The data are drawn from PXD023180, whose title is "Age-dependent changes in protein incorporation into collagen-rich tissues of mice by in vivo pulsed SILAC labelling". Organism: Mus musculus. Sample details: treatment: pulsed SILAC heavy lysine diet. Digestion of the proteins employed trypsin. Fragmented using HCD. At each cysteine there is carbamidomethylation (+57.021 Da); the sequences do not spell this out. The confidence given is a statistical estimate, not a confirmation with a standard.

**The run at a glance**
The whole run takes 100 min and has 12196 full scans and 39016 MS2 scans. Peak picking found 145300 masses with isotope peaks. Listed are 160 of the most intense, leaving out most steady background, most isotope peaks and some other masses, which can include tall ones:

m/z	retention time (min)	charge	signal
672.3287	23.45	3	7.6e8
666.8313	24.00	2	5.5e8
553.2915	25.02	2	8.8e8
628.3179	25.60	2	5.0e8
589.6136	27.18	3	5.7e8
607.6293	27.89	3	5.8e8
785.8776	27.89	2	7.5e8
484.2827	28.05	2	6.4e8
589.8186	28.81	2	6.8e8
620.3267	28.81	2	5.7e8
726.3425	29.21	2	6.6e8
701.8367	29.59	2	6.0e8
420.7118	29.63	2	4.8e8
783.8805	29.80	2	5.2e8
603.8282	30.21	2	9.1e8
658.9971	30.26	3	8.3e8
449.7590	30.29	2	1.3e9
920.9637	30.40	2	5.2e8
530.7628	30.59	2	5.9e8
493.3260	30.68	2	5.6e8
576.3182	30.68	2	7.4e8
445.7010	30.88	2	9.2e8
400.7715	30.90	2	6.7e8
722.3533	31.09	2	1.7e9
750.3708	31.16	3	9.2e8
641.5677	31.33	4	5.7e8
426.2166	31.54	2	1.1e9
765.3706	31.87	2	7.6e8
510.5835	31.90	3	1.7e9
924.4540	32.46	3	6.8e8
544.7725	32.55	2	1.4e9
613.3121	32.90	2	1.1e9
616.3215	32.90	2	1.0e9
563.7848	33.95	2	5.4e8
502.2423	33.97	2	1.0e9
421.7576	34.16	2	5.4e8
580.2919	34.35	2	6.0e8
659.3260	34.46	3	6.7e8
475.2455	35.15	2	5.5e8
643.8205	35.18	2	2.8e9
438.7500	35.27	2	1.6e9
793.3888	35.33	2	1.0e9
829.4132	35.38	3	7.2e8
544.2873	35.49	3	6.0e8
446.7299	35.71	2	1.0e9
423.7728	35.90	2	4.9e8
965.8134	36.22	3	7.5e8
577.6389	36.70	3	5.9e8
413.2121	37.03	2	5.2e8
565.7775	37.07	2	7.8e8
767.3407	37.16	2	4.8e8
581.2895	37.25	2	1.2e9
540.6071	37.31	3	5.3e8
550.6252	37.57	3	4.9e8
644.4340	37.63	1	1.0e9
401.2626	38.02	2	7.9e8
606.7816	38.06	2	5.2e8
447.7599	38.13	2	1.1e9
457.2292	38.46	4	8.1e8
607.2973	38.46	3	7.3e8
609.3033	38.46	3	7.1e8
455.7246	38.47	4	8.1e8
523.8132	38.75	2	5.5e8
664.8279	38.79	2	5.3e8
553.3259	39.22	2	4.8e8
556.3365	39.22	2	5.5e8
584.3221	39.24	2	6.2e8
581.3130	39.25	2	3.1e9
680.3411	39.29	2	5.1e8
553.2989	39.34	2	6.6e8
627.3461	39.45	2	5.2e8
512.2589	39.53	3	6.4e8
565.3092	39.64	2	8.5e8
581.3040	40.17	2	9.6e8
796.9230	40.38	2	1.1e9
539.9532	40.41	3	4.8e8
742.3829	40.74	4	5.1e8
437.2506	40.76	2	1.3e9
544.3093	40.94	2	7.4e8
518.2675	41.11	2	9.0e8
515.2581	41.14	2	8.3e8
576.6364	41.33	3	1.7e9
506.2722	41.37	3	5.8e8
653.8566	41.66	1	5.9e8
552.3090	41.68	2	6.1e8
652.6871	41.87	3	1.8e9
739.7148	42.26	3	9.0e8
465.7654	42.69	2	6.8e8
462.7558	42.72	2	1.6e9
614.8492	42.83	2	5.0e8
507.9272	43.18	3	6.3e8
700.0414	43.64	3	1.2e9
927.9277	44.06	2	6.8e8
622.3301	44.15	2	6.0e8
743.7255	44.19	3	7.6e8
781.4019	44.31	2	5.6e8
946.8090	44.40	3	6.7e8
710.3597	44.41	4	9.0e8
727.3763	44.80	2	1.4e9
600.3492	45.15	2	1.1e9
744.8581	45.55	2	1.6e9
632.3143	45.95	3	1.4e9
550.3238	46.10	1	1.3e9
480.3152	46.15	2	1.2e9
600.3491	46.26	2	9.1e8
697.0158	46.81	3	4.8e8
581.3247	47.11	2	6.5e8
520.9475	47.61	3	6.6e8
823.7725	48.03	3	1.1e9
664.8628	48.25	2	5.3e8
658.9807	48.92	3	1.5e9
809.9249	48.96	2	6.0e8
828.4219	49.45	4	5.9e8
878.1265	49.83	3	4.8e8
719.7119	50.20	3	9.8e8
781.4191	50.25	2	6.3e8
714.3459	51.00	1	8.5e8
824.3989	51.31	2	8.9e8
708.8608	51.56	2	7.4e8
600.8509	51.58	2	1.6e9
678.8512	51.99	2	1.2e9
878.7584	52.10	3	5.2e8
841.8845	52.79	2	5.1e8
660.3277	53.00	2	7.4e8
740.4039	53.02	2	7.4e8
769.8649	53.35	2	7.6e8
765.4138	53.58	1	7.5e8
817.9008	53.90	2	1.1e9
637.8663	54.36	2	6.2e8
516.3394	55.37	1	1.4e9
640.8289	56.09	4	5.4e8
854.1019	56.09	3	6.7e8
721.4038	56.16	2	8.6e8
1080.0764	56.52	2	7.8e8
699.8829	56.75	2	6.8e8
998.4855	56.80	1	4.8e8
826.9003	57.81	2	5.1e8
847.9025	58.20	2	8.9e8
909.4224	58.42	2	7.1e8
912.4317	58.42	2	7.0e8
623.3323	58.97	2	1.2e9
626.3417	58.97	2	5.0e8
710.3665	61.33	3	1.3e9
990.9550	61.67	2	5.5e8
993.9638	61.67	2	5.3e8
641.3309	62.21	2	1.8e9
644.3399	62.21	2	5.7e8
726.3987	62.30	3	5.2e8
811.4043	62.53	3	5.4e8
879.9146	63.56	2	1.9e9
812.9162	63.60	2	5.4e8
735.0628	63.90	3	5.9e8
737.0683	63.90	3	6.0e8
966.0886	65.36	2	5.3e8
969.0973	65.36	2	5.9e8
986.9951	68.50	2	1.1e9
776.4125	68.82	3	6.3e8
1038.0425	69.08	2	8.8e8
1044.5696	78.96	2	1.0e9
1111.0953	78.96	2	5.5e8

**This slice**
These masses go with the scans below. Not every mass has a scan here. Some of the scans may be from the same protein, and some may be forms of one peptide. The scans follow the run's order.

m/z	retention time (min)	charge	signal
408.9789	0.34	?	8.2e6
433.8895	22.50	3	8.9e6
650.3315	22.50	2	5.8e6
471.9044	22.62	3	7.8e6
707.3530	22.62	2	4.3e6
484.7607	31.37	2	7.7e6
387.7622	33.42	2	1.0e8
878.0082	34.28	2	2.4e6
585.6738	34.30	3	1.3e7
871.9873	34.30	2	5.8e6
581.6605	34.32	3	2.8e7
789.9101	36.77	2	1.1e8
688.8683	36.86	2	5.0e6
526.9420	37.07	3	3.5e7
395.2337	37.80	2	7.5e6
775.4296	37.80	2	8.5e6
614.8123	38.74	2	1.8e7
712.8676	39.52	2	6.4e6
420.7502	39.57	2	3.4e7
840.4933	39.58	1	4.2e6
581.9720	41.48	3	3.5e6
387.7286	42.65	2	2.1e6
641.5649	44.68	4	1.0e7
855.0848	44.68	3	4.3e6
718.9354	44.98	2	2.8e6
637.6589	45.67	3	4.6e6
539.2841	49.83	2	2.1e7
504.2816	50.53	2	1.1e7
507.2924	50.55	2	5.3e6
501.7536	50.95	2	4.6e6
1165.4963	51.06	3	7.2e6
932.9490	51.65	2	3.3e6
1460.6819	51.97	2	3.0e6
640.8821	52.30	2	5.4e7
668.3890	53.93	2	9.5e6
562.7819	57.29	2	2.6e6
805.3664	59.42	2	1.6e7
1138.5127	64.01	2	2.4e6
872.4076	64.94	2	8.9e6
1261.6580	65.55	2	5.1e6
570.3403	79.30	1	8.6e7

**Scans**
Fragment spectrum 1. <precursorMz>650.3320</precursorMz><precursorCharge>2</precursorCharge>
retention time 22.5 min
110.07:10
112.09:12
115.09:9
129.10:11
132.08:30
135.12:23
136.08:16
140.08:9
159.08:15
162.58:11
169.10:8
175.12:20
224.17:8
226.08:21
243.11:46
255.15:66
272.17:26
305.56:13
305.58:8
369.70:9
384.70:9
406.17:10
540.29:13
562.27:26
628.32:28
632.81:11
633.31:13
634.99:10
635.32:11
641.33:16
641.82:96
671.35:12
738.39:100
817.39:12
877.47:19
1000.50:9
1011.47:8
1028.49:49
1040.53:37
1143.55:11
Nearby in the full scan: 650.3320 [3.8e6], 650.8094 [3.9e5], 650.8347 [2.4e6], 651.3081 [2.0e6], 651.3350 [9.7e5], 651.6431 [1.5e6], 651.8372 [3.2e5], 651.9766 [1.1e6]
Annotation:
175.12 y1+
272.17 y2+
540.29 y5+
738.39 y7+
369.70 y7++
243.11 b2+
406.17 b3+
562.27 b4+
817.39 b7+
1028.49 b9+
255.15 y2-NH3+
877.47 y8-NH3+
1040.53 y9-NH3+
226.08 b2-NH3+
1011.47 b9-NH3+
1000.50 a9+
641.82 parent-NH3++
159.08 int. TG
112.09 imm. R-NH3
136.08 imm. Y
Matches:
  NQYRPTGPNPR, 99%

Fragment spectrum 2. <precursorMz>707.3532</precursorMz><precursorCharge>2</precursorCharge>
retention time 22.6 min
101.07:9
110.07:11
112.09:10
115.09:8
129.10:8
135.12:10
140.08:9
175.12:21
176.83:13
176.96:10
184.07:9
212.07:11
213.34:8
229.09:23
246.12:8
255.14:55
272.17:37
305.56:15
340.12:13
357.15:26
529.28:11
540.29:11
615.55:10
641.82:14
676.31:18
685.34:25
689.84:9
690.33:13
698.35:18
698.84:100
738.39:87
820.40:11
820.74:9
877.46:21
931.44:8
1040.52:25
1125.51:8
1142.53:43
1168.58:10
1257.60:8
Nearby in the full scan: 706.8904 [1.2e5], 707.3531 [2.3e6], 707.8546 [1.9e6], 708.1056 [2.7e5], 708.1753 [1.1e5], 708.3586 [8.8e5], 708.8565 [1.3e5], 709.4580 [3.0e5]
Against scan 1, the neutral mass is about 114.04 Da heavier. The peaks in common include that scan's y1+, y2+, y5+ and y7+. Shifted by that mass: scan 1's b2+ to 357.15 (b3+ here), b4+ to 676.31 (b5+ here), b7+ to 931.44 (b8+ here), b9+ to 1142.53 (b10+ here).
Annotation:
175.12 y1+
272.17 y2+
540.29 y5+
738.39 y7+
529.28 y9++
229.09 b2+
357.15 b3+
676.31 b5+
931.44 b8+
1142.53 b10+
255.14 y2-NH3+
877.46 y8-NH3+
1040.52 y9-NH3+
1168.58 y10-NH3+
641.82 y11-NH3++
212.07 b2-NH3+
340.12 b3-NH3+
1125.51 b10-NH3+
698.35 parent-H2O++
698.84 parent-NH3++
101.07 imm. Q
112.09 imm. R-NH3
Matches:
  NNQYRPTGPNPR, 99%

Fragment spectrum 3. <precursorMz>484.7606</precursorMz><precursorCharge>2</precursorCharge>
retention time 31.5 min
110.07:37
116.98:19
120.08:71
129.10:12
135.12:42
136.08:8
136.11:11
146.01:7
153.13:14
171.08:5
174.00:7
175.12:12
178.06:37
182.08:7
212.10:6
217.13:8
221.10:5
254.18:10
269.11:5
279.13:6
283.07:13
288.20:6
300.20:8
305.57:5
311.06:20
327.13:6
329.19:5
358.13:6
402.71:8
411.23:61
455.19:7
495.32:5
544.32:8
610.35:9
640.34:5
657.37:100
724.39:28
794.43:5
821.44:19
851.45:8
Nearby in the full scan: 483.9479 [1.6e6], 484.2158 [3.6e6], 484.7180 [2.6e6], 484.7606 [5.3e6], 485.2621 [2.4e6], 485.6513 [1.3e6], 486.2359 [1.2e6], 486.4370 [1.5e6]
Annotation:
153.13 y1+
254.18 y2+
495.32 y4+
610.35 y5+
724.39 y6+
821.44 y7+
411.23 y7++
135.12 y1-H2O+
136.11 y1-NH3+
402.71 y7-NH3++
217.13 a2+
327.13 int. PND
358.13 int. NDQ
455.19 int. PNDQ
120.08 imm. F
Matches:
  FPNDQLTK[Label:13C(6)], 99%

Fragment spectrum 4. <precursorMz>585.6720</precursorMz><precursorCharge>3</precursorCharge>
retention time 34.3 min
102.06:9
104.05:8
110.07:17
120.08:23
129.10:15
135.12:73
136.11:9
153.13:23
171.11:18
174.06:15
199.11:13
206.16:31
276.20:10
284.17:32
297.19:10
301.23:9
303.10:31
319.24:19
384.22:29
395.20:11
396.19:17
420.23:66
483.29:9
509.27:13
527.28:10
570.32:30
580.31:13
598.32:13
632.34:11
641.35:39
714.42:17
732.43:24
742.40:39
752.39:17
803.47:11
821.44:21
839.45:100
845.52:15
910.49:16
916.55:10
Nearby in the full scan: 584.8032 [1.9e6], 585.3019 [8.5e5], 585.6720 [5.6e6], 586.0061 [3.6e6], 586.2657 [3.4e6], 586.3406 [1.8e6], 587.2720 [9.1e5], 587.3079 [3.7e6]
Annotation:
153.13 y1+
297.19 y3+
384.22 y4+
483.29 y5+
570.32 y6+
641.35 y7+
742.40 y8+
839.45 y9+
420.23 y9++
910.49 y10+
206.16 b2+
319.24 b3+
732.43 b8+
845.52 b9+
916.55 b10+
135.12 y1-H2O+
136.11 y1-NH3+
821.44 y9-H2O+
301.23 b3-H2O+
714.42 b8-H2O+
171.11 int. PT-CO
199.11 int. PT
527.28 int. PGTGTL
Matches:
  AK[Label:13C(6)]IPGTGTLAPTASVSGSK[Label:13C(6)], 99%

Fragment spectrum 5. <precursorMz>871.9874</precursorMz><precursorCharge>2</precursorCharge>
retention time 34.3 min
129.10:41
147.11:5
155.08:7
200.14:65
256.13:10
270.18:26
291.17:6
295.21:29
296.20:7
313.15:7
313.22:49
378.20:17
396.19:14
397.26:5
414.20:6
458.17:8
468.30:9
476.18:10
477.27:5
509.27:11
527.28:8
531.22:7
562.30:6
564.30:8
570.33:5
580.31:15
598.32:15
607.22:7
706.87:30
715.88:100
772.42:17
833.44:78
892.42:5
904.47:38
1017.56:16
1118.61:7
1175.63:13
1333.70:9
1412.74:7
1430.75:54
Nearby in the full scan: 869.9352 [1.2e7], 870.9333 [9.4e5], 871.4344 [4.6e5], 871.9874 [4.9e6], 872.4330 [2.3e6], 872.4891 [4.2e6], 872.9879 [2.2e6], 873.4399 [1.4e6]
Annotation:
147.11 y1+
291.17 y3+
378.20 y4+
477.27 y5+
564.30 y6+
833.44 y9+
904.47 y10+
1017.56 y11+
1118.61 y12+
1175.63 y13+
1333.70 y15+
1430.75 y16+
715.88 y16++
772.42 y17++
200.14 b2+
313.22 b3+
129.10 y1-H2O+
1412.74 y16-H2O+
706.87 y16-H2O++
295.21 b3-H2O+
296.20 b3-NH3+
155.08 int. PG
256.13 int. PGT
313.15 int. PGTG
414.20 int. PGTGT
527.28 int. PGTGTL
Matches:
  AKIPGTGTLAPTASVSGSK, 99%

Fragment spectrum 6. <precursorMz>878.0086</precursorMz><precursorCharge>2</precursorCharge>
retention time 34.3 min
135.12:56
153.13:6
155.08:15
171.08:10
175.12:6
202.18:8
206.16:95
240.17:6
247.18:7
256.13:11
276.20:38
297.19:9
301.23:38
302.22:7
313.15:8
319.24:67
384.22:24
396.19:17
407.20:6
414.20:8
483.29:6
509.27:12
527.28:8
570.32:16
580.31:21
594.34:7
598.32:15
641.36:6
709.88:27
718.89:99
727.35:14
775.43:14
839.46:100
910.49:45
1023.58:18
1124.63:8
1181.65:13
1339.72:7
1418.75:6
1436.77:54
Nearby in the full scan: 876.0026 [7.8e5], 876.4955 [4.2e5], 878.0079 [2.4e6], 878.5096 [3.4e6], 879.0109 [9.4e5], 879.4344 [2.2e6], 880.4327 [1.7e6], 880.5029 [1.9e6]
Same neutral mass as scan 4, at another charge and at about the same time. Shared peaks include scan 4's y1+, y3+, y4+, y5+, y6+, y7+, y9+ and y10+.
Annotation:
153.13 y1+
240.17 y2+
297.19 y3+
384.22 y4+
483.29 y5+
570.32 y6+
641.36 y7+
839.46 y9+
910.49 y10+
1023.58 y11+
1124.63 y12+
1181.65 y13+
1339.72 y15+
1436.77 y16+
718.89 y16++
775.43 y17++
206.16 b2+
319.24 b3+
135.12 y1-H2O+
1418.75 y16-H2O+
709.88 y16-H2O++
301.23 b3-H2O+
302.22 b3-NH3+
155.08 int. PG
256.13 int. PGT
313.15 int. PGTG
414.20 int. PGTGT
527.28 int. PGTGTL
Matches:
  AK[Label:13C(6)]IPGTGTLAPTASVSGSK[Label:13C(6)], 99%

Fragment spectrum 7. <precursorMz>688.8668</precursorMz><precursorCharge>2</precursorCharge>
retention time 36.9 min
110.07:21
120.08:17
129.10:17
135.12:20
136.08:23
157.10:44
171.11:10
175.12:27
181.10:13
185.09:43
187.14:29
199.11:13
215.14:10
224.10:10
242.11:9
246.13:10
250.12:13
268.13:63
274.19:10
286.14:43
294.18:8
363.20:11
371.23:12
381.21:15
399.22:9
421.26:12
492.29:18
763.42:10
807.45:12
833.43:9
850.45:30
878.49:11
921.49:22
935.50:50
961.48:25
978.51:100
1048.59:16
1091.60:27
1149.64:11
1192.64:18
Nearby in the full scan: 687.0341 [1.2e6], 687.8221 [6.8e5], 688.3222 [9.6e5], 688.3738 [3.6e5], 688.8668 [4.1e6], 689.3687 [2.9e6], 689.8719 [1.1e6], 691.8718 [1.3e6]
Annotation:
175.12 y1+
274.19 y2+
421.26 y3+
492.29 y4+
763.42 y6+
850.45 y7+
921.49 y8+
978.51 y9+
1091.60 y10+
1192.64 y11+
185.09 b2+
286.14 b3+
399.22 b4+
833.43 y7-NH3+
961.48 y9-NH3+
268.13 b3-H2O+
381.21 b4-H2O+
157.10 a2+
371.23 a4+
171.11 int. LG
181.10 int. PT-H2O
187.14 int. TL-CO
199.11 int. PT
215.14 int. TL
120.08 imm. F
Matches:
  SPTLGASNR[Deamidated]AFVR, 90%

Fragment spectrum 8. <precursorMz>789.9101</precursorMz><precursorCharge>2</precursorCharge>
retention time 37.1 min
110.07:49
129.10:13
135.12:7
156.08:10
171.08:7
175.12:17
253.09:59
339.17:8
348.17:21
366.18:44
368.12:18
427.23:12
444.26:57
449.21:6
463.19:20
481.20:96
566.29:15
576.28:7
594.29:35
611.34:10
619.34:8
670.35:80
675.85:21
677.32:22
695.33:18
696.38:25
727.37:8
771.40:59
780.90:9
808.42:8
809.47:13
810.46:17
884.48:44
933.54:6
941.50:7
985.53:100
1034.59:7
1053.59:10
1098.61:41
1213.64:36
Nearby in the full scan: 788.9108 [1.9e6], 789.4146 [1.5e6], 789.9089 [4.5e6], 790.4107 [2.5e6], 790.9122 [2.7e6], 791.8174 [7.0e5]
Annotation:
175.12 y1+
444.26 y4+
670.35 y6+
771.40 y7+
884.48 y8+
985.53 y9+
1098.61 y10+
1213.64 y11+
675.85 y12++
366.18 b3+
481.20 b4+
594.29 b5+
695.33 b6+
808.42 b7+
427.23 y4-NH3+
348.17 b3-H2O+
463.19 b4-H2O+
576.28 b5-H2O+
677.32 b6-H2O+
566.29 a5+
780.90 parent-H2O++
253.09 int. DH
368.12 int. DHD
110.07 imm. H
Matches:
  LDHDITLTPEPATR, 99%

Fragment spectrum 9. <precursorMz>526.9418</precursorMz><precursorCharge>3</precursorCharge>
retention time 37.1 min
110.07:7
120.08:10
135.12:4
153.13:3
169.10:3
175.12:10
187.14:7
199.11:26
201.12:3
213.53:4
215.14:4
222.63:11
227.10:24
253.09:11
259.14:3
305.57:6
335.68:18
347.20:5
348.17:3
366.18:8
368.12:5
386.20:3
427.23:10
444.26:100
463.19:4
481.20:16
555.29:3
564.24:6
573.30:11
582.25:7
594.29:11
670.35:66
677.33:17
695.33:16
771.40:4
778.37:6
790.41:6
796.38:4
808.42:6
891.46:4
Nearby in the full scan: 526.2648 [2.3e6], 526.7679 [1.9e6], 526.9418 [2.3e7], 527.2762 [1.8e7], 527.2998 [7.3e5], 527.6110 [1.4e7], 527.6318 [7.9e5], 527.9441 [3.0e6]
Same neutral mass as scan 8, in a different charge state and at about the same time. The peaks in common include scan 8's b4+, b5+, b6+, b7+, y1+, y4+, y6+ and y7+.
Annotation:
175.12 y1+
347.20 y3+
444.26 y4+
222.63 y4++
573.30 y5+
670.35 y6+
335.68 y6++
771.40 y7+
386.20 y7++
366.18 b3+
481.20 b4+
594.29 b5+
695.33 b6+
348.17 b6++
808.42 b7+
259.14 y2-NH3+
427.23 y4-NH3+
555.29 y5-H2O+
463.19 b4-H2O+
677.33 b6-H2O+
790.41 b7-H2O+
891.46 b8-H2O+
201.12 a2+
169.10 int. PA
187.14 int. IT-CO
199.11 int. TP
215.14 int. IT
227.10 int. PE
253.09 int. DH
368.12 int. DHD
110.07 imm. H
Matches:
  LDHDITLTPEPATR, 99%

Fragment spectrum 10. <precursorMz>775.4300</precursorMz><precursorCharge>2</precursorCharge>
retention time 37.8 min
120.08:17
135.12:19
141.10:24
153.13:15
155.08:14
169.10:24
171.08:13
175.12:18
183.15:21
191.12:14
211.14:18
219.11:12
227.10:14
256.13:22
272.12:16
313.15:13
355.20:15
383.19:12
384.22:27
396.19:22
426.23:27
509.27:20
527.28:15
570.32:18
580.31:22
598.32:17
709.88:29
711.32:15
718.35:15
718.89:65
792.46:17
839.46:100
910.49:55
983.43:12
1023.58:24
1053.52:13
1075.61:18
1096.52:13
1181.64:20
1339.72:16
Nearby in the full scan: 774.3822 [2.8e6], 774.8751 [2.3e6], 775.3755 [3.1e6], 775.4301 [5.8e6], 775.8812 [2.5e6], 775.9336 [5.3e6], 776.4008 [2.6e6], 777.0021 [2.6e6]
Against scan 4, this peptide measures about 205.15 Da lighter. The peaks in common include that scan's y1+, y4+, y6+, y9+ and y10+. Shifted by that mass: that scan's b8+ to 527.28 (b6+ here).
Annotation:
153.13 y1+
384.22 y4+
570.32 y6+
839.46 y9+
910.49 y10+
1023.58 y11+
1181.64 y13+
1339.72 y15+
718.89 y16++
211.14 b2+
426.23 b5+
527.28 b6+
135.12 y1-H2O+
709.88 y16-H2O++
509.27 b6-H2O+
183.15 a2+
141.10 int. AP-CO
155.08 int. PG
169.10 int. AP
256.13 int. PGT
313.15 int. PGTG
Matches:
  IPGTGTLAPTASVSGSK[Label:13C(6)], 99%

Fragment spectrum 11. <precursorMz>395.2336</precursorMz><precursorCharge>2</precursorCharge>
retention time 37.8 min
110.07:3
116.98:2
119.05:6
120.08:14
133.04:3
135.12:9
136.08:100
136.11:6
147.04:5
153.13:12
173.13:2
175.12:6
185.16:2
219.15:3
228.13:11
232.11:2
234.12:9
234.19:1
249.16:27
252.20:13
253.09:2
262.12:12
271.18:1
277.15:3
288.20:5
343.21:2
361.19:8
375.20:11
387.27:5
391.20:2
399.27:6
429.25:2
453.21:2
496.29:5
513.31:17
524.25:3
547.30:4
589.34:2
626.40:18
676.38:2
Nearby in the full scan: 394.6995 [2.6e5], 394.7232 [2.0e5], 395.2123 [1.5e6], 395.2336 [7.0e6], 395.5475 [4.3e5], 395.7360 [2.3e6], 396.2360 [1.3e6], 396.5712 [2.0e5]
Annotation:
153.13 y1+
252.20 y2+
589.34 y5+
135.12 y1-H2O+
136.11 y1-NH3+
234.19 y2-H2O+
343.21 y6-NH3++
173.13 a2+
110.07 imm. H
Matches:
  SIHAEVK[Label:13C(6)], 50%
  LYLGAPR, 10%

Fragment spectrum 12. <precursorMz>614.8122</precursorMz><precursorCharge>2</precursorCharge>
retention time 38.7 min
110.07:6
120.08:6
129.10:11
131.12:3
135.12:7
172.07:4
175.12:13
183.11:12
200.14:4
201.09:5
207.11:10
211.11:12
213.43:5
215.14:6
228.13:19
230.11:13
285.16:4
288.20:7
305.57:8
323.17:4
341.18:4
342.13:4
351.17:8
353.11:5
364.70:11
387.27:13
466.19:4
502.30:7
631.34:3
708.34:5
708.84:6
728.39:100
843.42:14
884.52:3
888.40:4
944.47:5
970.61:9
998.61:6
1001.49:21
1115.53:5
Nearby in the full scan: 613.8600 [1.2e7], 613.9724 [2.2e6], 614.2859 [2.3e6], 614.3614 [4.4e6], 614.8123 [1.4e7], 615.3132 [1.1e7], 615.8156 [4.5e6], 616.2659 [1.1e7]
Annotation:
175.12 y1+
288.20 y2+
387.27 y3+
502.30 y4+
631.34 y5+
728.39 y6+
364.70 y6++
843.42 y7+
944.47 y8+
1001.49 y9+
1115.53 y10+
228.13 b2+
285.16 b3+
211.11 b2-NH3+
200.14 a2+
172.07 int. NG
342.13 int. DPE
Matches:
  LNGTDPEDVIR, 99%

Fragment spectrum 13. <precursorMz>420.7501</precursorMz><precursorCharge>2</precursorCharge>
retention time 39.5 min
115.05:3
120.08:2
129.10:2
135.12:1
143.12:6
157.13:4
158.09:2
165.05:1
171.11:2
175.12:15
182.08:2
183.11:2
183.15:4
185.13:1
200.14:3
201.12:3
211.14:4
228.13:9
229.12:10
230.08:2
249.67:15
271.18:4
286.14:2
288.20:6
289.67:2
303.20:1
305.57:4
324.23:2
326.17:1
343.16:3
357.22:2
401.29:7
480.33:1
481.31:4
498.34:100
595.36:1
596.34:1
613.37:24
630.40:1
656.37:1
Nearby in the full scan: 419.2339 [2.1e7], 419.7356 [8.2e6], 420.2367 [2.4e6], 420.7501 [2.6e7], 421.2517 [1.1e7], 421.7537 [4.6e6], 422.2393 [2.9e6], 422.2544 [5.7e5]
Annotation:
175.12 y1+
288.20 y2+
401.29 y3+
498.34 y4+
249.67 y4++
613.37 y5+
115.05 b2+
228.13 b3+
343.16 b4+
158.09 y1-NH3+
271.18 y2-NH3+
480.33 y4-H2O+
481.31 y4-NH3+
595.36 y5-H2O+
596.34 y5-NH3+
200.14 a3+
143.12 int. GI-CO
171.11 int. GI
183.15 int. PI-CO
201.12 int. ID-CO
211.14 int. PI
229.12 int. ID
286.14 int. GID
324.23 int. PIL
326.17 int. IDP
Matches:
  GGIDPILR, 99%

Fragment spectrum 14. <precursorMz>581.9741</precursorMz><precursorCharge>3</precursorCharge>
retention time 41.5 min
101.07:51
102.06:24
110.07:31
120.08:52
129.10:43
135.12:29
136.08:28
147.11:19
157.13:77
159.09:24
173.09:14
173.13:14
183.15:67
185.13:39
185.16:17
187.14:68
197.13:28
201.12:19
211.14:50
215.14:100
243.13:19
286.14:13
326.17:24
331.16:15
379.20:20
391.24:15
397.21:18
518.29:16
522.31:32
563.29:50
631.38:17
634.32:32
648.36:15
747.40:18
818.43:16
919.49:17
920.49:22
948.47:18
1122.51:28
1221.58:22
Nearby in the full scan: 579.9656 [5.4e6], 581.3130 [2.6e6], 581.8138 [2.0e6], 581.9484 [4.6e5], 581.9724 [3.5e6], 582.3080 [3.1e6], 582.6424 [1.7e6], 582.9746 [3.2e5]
Annotation:
391.24 y3+
648.36 y5+
1122.51 y9+
1221.58 y10+
185.13 b2+
135.12 y1-H2O+
157.13 a2+
101.07 imm. Q
102.06 imm. E
110.07 imm. H
159.09 imm. W
Matches:
  ALQPIVSEEEWAHTK[Label:13C(6)], 75%

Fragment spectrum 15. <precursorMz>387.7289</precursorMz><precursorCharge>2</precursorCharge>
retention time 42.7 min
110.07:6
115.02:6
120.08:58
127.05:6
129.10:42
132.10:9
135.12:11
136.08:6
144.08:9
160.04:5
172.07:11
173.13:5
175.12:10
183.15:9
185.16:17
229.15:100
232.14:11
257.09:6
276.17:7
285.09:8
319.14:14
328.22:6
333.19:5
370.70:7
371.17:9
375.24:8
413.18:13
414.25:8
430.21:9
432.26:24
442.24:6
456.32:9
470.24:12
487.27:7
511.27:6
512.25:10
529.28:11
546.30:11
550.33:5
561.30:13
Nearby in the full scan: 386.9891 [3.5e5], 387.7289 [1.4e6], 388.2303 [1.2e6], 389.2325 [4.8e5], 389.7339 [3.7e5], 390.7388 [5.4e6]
Annotation:
132.10 y1+
229.15 y2+
328.22 y3+
456.32 y4+
172.07 b2+
319.14 b3+
546.30 b5+
430.21 b4-NH3+
529.28 b5-NH3+
144.08 a2+
276.17 int. FK
333.19 int. GFK
375.24 int. FKV
432.26 int. GFKV
120.08 imm. F
Matches:
  NGFKVPL, 95%

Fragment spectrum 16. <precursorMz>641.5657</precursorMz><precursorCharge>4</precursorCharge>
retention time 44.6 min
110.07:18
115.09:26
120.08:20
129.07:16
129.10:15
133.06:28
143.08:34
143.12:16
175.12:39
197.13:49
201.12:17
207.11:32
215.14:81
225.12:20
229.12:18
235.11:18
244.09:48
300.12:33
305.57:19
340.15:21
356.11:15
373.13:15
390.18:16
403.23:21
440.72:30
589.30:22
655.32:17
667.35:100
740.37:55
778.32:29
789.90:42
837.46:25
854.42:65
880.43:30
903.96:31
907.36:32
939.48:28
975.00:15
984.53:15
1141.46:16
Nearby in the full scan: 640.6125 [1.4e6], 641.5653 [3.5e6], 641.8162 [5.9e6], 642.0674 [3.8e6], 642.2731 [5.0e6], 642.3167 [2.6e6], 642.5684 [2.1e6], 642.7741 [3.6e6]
Annotation:
175.12 y1+
403.23 y3+
655.32 y5+
880.43 y7+
440.72 y7++
740.37 y12++
789.90 y13++
854.42 y14++
903.96 y15++
939.48 y16++
975.00 y17++
225.12 b2-H2O+
340.15 b3-H2O+
215.14 a2+
115.09 int. AA-CO
143.08 int. AA
201.12 int. ID-CO
229.12 int. ID
244.09 int. DQ
373.13 int. DQE
110.07 imm. H
Matches:
  EIDQEAAVEVSQLRDPQHDLDR, 90%

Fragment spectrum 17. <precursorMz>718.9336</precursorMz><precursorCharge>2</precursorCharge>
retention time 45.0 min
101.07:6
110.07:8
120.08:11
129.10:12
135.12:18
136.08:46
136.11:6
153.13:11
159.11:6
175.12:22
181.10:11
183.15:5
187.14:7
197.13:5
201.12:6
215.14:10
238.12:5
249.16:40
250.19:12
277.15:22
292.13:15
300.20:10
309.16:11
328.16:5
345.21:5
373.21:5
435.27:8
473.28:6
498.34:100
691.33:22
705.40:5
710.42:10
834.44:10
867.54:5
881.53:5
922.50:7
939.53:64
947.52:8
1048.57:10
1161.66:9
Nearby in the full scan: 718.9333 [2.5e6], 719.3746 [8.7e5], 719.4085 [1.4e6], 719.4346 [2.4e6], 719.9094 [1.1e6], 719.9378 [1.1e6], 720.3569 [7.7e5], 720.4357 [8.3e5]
Annotation:
175.12 y1+
498.34 y4+
939.53 b9+
922.50 b9-NH3+
710.42 parent-NH3++
Matches:
  RVVLEGGIDPILR, 40%

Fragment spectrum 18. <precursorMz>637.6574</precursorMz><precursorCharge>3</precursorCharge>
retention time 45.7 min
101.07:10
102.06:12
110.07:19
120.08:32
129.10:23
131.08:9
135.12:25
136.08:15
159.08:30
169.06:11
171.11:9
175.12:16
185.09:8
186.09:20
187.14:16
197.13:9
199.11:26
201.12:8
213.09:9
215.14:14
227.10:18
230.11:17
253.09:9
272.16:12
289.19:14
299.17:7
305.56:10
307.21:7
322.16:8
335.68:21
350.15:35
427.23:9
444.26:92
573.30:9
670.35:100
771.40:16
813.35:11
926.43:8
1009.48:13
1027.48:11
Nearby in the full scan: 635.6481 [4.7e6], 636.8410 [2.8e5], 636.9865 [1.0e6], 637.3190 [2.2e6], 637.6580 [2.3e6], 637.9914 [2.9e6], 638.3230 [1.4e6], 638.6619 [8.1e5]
Against scan 8, the neutral mass is about 332.14 Da heavier. Shared peaks include scan 8's y1+, y4+, y6+ and y7+. Shifted by that mass: that scan's b4+ to 813.35 (b7+ here), b5+ to 926.43 (b8+ here), b6+ to 1027.48 (b9+ here).
Annotation:
175.12 y1+
444.26 y4+
573.30 y5+
670.35 y6+
335.68 y6++
771.40 y7+
186.09 b2+
813.35 b7+
926.43 b8+
1027.48 b9+
427.23 y4-NH3+
169.06 b2-NH3+
1009.48 b9-H2O+
171.11 int. TP-CO
187.14 int. IT-CO
197.13 int. IT-H2O
199.11 int. TP
215.14 int. IT
227.10 int. PE
253.09 int. DH
101.07 imm. Q
102.06 imm. E
110.07 imm. H
120.08 imm. F
Matches:
  GQFLDHDITLTPEPATR, 99%

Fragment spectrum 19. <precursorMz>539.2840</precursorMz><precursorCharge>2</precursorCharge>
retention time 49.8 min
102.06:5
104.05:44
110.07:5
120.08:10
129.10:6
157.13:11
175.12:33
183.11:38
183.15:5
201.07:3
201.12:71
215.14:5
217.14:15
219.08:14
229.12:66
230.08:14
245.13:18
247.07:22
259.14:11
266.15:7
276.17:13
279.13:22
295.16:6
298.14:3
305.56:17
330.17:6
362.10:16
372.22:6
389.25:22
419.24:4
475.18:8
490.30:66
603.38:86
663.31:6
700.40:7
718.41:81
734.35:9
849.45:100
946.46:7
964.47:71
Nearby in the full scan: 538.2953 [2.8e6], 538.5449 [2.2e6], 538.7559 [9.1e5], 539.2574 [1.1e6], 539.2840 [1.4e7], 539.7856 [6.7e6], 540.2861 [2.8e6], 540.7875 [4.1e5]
Annotation:
175.12 y1+
276.17 y2+
389.25 y3+
490.30 y4+
603.38 y5+
718.41 y6+
849.45 y7+
964.47 y8+
229.12 b2+
475.18 b4+
259.14 y2-NH3+
372.22 y3-NH3+
700.40 y6-H2O+
946.46 y8-H2O+
201.12 a2+
215.14 int. LT
219.08 int. DM-CO
247.07 int. DM
330.17 int. DLT
362.10 int. DMD
104.05 imm. M
Matches:
  LDMDLTLTR, 99%

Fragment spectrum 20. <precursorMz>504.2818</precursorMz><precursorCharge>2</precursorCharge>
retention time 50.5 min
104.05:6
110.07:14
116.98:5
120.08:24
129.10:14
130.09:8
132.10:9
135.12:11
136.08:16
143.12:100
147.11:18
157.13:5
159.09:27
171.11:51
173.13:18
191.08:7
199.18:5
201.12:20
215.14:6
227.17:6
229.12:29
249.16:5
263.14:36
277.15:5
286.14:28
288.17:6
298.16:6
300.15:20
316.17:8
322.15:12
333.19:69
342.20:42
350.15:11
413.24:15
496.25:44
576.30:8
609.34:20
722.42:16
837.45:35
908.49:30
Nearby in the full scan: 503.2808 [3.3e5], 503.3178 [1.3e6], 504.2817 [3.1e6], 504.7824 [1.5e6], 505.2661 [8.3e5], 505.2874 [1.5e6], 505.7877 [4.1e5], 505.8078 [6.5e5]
Annotation:
147.11 y1+
333.19 y2+
496.25 y3+
609.34 y4+
722.42 y5+
837.45 y6+
908.49 y7+
171.11 b2+
286.14 b3+
129.10 y1-H2O+
130.09 y1-NH3+
316.17 y2-NH3+
143.12 a2+
199.18 int. LL-CO
201.12 int. DL-CO
227.17 int. LL
229.12 int. DL
249.16 int. LY-CO
277.15 int. LY
300.15 int. ADL
322.15 int. YW-CO
342.20 int. DLL
350.15 int. YW
413.24 int. ADLL
136.08 imm. Y
159.09 imm. W
Matches:
  VADLLYWK, 99%

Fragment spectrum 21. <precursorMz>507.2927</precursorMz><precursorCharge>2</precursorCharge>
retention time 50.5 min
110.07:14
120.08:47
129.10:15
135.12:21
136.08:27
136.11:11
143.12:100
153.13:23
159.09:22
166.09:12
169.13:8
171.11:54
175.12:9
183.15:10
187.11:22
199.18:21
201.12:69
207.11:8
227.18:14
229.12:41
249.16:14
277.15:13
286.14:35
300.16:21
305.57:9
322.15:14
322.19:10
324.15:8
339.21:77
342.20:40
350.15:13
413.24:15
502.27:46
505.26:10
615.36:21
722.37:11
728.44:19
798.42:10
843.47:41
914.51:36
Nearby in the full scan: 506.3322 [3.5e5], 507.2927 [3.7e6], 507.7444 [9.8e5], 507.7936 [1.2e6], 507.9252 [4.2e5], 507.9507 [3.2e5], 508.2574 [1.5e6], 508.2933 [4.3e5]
Against scan 20, the neutral mass is about 6.02 Da heavier. Recurring here: that scan's b2+ and b3+. Moved by the same mass: scan 20's y1+ to 153.13, y2+ to 339.21, y3+ to 502.27, y4+ to 615.36, y5+ to 728.44.
Annotation:
153.13 y1+
339.21 y2+
502.27 y3+
615.36 y4+
728.44 y5+
843.47 y6+
914.51 y7+
171.11 b2+
286.14 b3+
135.12 y1-H2O+
136.11 y1-NH3+
322.19 y2-NH3+
143.12 a2+
199.18 int. LL-CO
201.12 int. DL-CO
227.18 int. LL
229.12 int. DL
249.16 int. LY-CO
277.15 int. LY
300.16 int. ADL
322.15 int. YW-CO
342.20 int. DLL
350.15 int. YW
413.24 int. ADLL
505.26 int. DLLY
136.08 imm. Y
159.09 imm. W
Matches:
  VADLLYWK[Label:13C(6)], 99%

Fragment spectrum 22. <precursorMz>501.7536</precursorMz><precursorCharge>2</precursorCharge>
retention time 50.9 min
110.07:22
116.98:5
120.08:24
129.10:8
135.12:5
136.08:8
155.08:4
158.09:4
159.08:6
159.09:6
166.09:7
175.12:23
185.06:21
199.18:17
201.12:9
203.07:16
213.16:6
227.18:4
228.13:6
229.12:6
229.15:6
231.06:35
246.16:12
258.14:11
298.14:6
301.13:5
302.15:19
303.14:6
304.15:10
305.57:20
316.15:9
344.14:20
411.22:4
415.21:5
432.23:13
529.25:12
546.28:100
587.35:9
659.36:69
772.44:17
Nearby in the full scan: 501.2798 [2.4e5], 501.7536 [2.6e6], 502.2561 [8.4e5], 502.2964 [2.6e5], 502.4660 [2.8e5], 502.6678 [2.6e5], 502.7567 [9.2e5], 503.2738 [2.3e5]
Annotation:
175.12 y1+
246.16 y2+
432.23 y3+
546.28 y4+
659.36 y5+
772.44 y6+
231.06 b2+
344.14 b3+
158.09 y1-NH3+
415.21 y3-NH3+
529.25 y4-NH3+
203.07 a2+
316.15 a3+
199.18 int. LI-CO
201.12 int. DL-CO
227.18 int. LI
228.13 int. IN
229.12 int. DL
301.13 int. NW
159.09 imm. W
Matches:
  DDLINWAR, 99%

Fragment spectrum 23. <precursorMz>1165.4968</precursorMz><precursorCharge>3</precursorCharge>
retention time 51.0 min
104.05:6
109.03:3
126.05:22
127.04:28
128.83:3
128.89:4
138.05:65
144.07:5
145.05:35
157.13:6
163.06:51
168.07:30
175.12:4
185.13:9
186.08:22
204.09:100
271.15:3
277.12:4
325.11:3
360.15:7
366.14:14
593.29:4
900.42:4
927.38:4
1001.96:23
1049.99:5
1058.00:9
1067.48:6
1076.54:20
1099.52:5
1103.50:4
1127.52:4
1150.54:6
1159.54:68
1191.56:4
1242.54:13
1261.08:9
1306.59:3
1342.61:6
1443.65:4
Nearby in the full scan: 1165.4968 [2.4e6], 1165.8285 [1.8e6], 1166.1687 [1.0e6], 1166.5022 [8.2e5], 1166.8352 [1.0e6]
Annotation:
175.12 y1+
900.42 y15++
185.13 b2+
1127.52 b10+
1242.54 b11+
157.13 a2+
1099.52 a10+
138.05 oxonium HexNAc fragment
144.07 oxonium HexNAc fragment
168.07 oxonium HexNAc-2H2O
186.08 oxonium HexNAc-H2O
204.09 oxonium HexNAc
366.14 oxonium HexHexNAc
1058.00 Y0++
1159.54 Y1++
1261.08 Y2++
360.15 int. PFD
104.05 imm. M
Matches:
  ALMPFDSLHDDPCLLTN[Glycan:HexNAc2Hex6]R picked at isotope +1, 90%

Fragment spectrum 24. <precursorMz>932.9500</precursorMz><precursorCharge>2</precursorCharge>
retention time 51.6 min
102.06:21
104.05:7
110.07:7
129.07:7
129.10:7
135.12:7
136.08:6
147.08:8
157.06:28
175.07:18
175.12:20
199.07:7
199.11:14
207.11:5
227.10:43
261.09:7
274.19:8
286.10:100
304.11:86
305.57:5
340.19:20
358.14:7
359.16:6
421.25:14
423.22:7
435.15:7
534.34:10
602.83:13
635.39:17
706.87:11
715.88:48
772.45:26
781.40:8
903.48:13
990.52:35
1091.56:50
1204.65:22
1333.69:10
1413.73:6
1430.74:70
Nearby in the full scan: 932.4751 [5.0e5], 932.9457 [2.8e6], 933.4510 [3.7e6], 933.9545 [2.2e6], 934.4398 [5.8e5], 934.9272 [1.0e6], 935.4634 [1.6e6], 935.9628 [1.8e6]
Annotation:
175.12 y1+
274.19 y2+
421.25 y3+
534.34 y4+
635.39 y5+
772.45 y6+
903.48 y7+
990.52 y8+
1091.56 y9+
1204.65 y10+
602.83 y10++
1333.69 y11+
1430.74 y12+
715.88 y12++
781.40 y13++
175.07 b2+
304.11 b3+
435.15 b4+
1413.73 y12-NH3+
706.87 y12-H2O++
157.06 b2-H2O+
286.10 b3-H2O+
147.08 a2+
199.11 int. PE-CO
227.10 int. PE
261.09 int. EM
340.19 int. PEL
358.14 int. EMP
102.06 imm. E
104.05 imm. M
110.07 imm. H
Matches:
  SSEMPELTSMHTLFVR, 99%

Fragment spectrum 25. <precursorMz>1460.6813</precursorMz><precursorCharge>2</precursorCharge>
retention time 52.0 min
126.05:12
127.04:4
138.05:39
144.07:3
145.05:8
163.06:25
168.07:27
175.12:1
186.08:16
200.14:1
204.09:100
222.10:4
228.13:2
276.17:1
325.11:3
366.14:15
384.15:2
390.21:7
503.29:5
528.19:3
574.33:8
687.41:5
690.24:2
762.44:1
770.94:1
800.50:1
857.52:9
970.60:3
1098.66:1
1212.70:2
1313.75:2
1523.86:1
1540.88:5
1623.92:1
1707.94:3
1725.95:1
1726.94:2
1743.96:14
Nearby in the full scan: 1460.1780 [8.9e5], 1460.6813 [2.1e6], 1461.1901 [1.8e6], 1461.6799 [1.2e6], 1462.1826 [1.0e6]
Annotation:
175.12 y1+
276.17 y2+
390.21 y3+
503.29 y4+
574.33 y5+
687.41 y6+
800.50 y7+
857.52 y8+
970.60 y9+
1098.66 y10+
1212.70 y11+
1313.75 y12+
228.13 b2+
200.14 a2+
138.05 oxonium HexNAc fragment
144.07 oxonium HexNAc fragment
168.07 oxonium HexNAc-2H2O
186.08 oxonium HexNAc-H2O
204.09 oxonium HexNAc
366.14 oxonium HexHexNAc
528.19 oxonium Hex2HexNAc
770.94 Y0++
1540.88 Y0+
1743.96 Y1+
Matches:
  N[Glycan:HexNAc2Hex6]LTNQLGLLAINTR picked at isotope +1, 90%

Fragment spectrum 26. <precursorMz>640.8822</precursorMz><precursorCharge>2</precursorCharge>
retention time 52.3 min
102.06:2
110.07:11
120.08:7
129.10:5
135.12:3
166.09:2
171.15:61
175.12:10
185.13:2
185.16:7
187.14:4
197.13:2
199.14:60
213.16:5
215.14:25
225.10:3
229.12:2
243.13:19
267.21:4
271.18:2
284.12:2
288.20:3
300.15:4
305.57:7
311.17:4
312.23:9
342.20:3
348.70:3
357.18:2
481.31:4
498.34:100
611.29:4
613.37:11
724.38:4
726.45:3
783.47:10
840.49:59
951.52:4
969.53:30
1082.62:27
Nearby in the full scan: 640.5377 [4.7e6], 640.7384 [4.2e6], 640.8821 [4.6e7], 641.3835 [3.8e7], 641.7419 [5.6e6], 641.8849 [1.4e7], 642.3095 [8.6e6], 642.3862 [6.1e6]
Compared with scan 13, the neutral mass is about 440.26 Da heavier. Shared peaks include scan 13's y1+, y2+, y4+ and y5+.
Annotation:
175.12 y1+
288.20 y2+
498.34 y4+
613.37 y5+
726.45 y6+
783.47 y7+
840.49 y8+
969.53 y9+
1082.62 y10+
199.14 b2+
312.23 b3+
271.18 y2-NH3+
481.31 y4-NH3+
951.52 y9-H2O+
171.15 a2+
185.16 int. VL-CO
213.16 int. VL
215.14 int. LE-CO
229.12 int. ID
243.13 int. LE
300.15 int. LEG
342.20 int. VLE
357.18 int. LEGG
102.06 imm. E
Matches:
  VVLEGGIDPILR, 99%

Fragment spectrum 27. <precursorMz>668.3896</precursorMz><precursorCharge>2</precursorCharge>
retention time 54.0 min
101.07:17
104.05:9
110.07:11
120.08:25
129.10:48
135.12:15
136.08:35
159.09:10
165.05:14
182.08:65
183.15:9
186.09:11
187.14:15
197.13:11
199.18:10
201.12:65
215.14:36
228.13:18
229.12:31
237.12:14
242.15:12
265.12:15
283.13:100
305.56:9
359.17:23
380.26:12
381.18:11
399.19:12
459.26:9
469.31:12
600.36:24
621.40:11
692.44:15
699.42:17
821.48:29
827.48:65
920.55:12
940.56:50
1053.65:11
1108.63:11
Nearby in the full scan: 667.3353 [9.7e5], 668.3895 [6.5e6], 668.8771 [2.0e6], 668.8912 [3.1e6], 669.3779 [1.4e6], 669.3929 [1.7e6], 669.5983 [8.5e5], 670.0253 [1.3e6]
Annotation:
182.08 y1+
283.13 y2+
469.31 b5+
600.36 b6+
699.42 b7+
827.48 b8+
940.56 b9+
1053.65 b10+
265.12 y2-H2O+
187.14 int. IT-CO
197.13 int. IT-H2O
215.14 int. IT
228.13 int. VQ
242.15 int. QI
359.17 int. MVQ
101.07 imm. Q
104.05 imm. M
136.08 imm. Y
Matches:
  KIVGAMVQIITY, 99%

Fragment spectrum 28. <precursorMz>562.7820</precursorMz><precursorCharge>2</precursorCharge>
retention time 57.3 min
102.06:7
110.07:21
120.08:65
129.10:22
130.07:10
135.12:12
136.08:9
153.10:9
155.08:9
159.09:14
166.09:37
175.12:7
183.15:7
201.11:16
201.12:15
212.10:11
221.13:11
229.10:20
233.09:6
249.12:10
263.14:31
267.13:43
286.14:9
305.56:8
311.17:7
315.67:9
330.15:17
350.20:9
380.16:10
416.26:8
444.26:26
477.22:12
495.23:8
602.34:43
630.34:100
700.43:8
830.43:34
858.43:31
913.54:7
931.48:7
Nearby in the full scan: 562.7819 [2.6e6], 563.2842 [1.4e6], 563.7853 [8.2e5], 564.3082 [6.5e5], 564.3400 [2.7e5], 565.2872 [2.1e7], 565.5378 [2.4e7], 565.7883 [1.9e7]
Annotation:
166.09 y1+
267.13 y2+
495.23 y4+
444.26 b4+
630.34 b5+
315.67 b5++
858.43 b7+
249.12 y2-H2O+
380.16 y3-H2O+
477.22 y4-H2O+
416.26 a4+
602.34 a5+
830.43 a7+
201.11 int. PM-CO
201.12 int. SL
229.10 int. PM
233.09 int. MT
330.15 int. PMT
120.08 imm. F
159.09 imm. W
Matches:
  RSSLWPMTF, 98%

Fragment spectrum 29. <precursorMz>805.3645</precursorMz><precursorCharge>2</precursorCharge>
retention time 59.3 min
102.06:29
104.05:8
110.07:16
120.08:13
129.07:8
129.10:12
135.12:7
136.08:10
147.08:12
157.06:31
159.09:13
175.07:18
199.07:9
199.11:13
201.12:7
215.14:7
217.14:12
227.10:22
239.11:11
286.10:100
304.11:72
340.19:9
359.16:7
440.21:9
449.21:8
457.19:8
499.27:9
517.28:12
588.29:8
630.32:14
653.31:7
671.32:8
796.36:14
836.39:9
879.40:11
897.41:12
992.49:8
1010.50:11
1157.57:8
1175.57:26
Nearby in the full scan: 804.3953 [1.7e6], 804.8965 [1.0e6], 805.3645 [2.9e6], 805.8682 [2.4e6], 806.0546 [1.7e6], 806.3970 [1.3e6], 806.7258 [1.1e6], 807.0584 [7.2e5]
Against scan 24, the neutral mass is about 255.17 Da lighter. The peaks in common include scan 24's b2+ and b3+. Moved by the same mass, divided by the ion's charge: that scan's y6+ to 517.28 (y4+ here), y9+ to 836.39 (y7+ here), y12+ to 1175.57 (y10+ here), y12++ to 588.29 (y10++ here).
Annotation:
517.28 y4+
836.39 y7+
1175.57 y10+
588.29 y10++
175.07 b2+
304.11 b3+
499.27 y4-H2O+
1157.57 y10-H2O+
157.06 b2-H2O+
286.10 b3-H2O+
147.08 a2+
796.36 parent-H2O++
199.11 int. PE-CO
215.14 int. LT
227.10 int. PE
239.11 int. HT
340.19 int. PEL
457.19 int. TSMH
102.06 imm. E
104.05 imm. M
110.07 imm. H
120.08 imm. F
Matches:
  SSEMPELTSMHTLF, 90%

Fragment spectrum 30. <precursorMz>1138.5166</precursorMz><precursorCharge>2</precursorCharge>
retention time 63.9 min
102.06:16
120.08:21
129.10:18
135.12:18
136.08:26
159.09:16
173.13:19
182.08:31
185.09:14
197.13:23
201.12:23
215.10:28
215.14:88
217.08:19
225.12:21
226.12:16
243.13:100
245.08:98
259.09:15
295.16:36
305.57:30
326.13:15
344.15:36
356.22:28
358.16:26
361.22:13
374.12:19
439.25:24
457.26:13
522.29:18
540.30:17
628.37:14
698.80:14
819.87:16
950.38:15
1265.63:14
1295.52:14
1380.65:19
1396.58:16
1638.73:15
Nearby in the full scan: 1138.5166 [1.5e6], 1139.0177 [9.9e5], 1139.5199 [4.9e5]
Annotation:
182.08 y1+
295.16 y2+
243.13 b2+
356.22 b3+
457.26 b4+
1380.65 b12+
1638.73 b14+
819.87 b14++
225.12 b2-H2O+
439.25 b4-H2O+
540.30 b5-H2O+
102.06 a1+
215.14 a2+
215.10 int. VD
217.08 int. TD
245.08 int. DE
259.09 int. EE
326.13 int. EVD-H2O
344.15 int. EVD
358.16 int. EEV
374.12 int. DEE
120.08 imm. F
136.08 imm. Y
Matches:
  ELLTTMGDRFTDEEVDELY, 90%

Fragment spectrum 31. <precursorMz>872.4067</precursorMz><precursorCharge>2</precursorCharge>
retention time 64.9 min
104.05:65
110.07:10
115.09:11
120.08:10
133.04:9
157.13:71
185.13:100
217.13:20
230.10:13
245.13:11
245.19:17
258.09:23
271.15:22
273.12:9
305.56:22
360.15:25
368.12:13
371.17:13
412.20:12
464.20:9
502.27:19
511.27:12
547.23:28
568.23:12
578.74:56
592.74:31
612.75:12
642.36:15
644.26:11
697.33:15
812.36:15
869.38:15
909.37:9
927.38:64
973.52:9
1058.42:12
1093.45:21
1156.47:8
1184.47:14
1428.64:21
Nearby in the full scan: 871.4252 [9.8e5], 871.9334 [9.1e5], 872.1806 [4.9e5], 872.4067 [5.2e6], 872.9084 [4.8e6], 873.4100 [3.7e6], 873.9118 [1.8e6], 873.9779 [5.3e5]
Annotation:
245.19 y2+
502.27 y4+
869.38 y7+
1428.64 y12+
185.13 b2+
157.13 a2+
360.15 int. PFD
368.12 int. HDD
371.17 int. PCL
697.33 int. PFDSLH
104.05 imm. M
110.07 imm. H
120.08 imm. F
133.04 imm. C(cam)
Matches:
  ALMPFDSLHDDPCLL, 80%

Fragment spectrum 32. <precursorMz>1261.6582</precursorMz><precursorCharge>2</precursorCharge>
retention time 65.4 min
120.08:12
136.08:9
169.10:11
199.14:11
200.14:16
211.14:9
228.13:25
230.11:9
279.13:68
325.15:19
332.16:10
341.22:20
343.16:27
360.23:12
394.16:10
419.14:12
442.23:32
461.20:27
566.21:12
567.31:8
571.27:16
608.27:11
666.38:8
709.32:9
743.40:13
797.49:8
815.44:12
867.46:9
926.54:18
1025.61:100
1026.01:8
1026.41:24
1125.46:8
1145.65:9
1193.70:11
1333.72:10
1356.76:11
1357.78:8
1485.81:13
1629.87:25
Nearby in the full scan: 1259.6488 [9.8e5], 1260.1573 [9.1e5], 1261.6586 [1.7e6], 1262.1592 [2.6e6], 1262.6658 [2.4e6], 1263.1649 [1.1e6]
Annotation:
360.23 b4+
797.49 b8+
926.54 b9+
1025.61 b10+
1193.70 b12+
1356.76 b13+
1485.81 b14+
743.40 b14++
867.46 b16++
1026.01 b19++
332.16 int. PAY
341.22 int. LNL
419.14 int. TSDD
461.20 int. PAYE
567.31 int. PLNLE
608.27 int. PAYEF
666.38 int. PLNLEV
709.32 int. PAYEFT
120.08 imm. F
136.08 imm. Y
Matches:
  K[Label:13C(6)]GPAPLNLEVPAYEFTSDDVVVVG, 90%

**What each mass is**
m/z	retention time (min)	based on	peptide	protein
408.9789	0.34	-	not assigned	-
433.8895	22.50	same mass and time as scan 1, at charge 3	NQYRPTGPNPR	Mpo
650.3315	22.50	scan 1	NQYRPTGPNPR	Mpo
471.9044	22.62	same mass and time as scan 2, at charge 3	NNQYRPTGPNPR	Mpo
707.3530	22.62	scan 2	NNQYRPTGPNPR	Mpo
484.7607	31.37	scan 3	FPNDQLTK[Label:13C(6)]	Mpo
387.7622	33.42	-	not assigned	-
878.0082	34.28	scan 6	AK[Label:13C(6)]IPGTGTLAPTASVSGSK[Label:13C(6)]	Rtn2
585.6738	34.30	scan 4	AK[Label:13C(6)]IPGTGTLAPTASVSGSK[Label:13C(6)]	Rtn2
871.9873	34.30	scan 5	AKIPGTGTLAPTASVSGSK	Rtn2
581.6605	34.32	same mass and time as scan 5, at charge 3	AKIPGTGTLAPTASVSGSK	Rtn2
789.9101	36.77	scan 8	LDHDITLTPEPATR	Mpo
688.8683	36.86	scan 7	SPTLGASNR[Deamidated]AFVR	Mpo
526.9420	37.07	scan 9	LDHDITLTPEPATR	Mpo
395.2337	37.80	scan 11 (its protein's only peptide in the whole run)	SIHAEVK[Label:13C(6)] (uncertain)	Schlafen family member 3, isoform 2 (A0A1G5SJF9), if the peptide is right (rests on one peptide)
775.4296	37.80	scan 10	IPGTGTLAPTASVSGSK[Label:13C(6)]	Rtn2
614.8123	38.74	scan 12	LNGTDPEDVIR	Myl12b (or a close relative)
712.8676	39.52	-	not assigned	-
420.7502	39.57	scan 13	GGIDPILR	Mpo (or a close relative)
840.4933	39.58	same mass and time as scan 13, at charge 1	GGIDPILR	Mpo (or a close relative)
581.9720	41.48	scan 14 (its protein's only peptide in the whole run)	ALQPIVSEEEWAHTK[Label:13C(6)] (uncertain)	Crat, if the peptide is right (rests on one peptide)
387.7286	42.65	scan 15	NGFKVPL	Mpo (or a close relative)
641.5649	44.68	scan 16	EIDQEAAVEVSQLRDPQHDLDR	Uqcrfs1
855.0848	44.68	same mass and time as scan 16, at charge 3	EIDQEAAVEVSQLRDPQHDLDR	Uqcrfs1
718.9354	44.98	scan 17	RVVLEGGIDPILR (only a guess)	Mpo, if the peptide is right
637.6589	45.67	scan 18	GQFLDHDITLTPEPATR	Mpo
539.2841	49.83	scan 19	LDMDLTLTR	Rtn2
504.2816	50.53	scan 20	VADLLYWK	Rtn2
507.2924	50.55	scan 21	VADLLYWK[Label:13C(6)]	Rtn2
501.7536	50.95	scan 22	DDLINWAR	Ndufs7
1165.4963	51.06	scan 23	ALMPFDSLHDDPCLLTN[Glycan:HexNAc2Hex6]R picked at isotope +1	Mpo
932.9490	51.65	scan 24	SSEMPELTSMHTLFVR	Mpo
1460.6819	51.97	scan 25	N[Glycan:HexNAc2Hex6]LTNQLGLLAINTR picked at isotope +1	Mpo
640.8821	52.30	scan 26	VVLEGGIDPILR	Mpo
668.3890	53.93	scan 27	KIVGAMVQIITY	Mpo (or a close relative)
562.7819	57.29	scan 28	RSSLWPMTF	Ndufs7
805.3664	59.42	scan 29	SSEMPELTSMHTLF	Mpo
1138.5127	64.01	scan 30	ELLTTMGDRFTDEEVDELY	Myl12b
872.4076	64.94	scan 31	ALMPFDSLHDDPCLL (uncertain)	Mpo, if the peptide is right
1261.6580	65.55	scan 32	K[Label:13C(6)]GPAPLNLEVPAYEFTSDDVVVVG	Uqcrfs1
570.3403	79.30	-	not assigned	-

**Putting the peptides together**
- Scans 1, 2, 3, 7, 8, 9, 13, 15, 18, 23, 24, 25, 26, 27 and 29: 14 peptides of Myeloperoxidase (Mpo, P11247). These scans cover residues 159-171, 194-200, 211-218, 230-246, 329-342, 349-366, 380-395, 422-433, 487-498 and 511-522 of its 718 residues. 3 of the peptides could also come from a close relative. Scans 17 and 31 may belong here too.
- Scans 4, 5, 6, 10, 19, 20 and 21: 4 peptides of Reticulon-2 (Rtn2, O70622). These scans cover residues 272-279, 344-352 and 449-467 of its 471 residues.
- Scans 12 and 30: 2 peptides of Myosin regulatory light chain 12B (Myl12b, Q3THE2). These scans cover residues 94-104 and 125-143 of its 172 residues. 1 of the peptides could also come from a close relative.
- Scans 16 and 32: 2 peptides of Cytochrome b-c1 complex subunit Rieske, mitochondrial (Uqcrfs1, Q9CR68). These scans cover residues 183-204 and 251-274 of its 274 residues.
- Scans 22 and 28: 2 peptides of NADH dehydrogenase [ubiquinone] iron-sulfur protein 7, mitochondrial (Ndufs7, Q9DC70). These scans cover residues 79-95 of its 224 residues.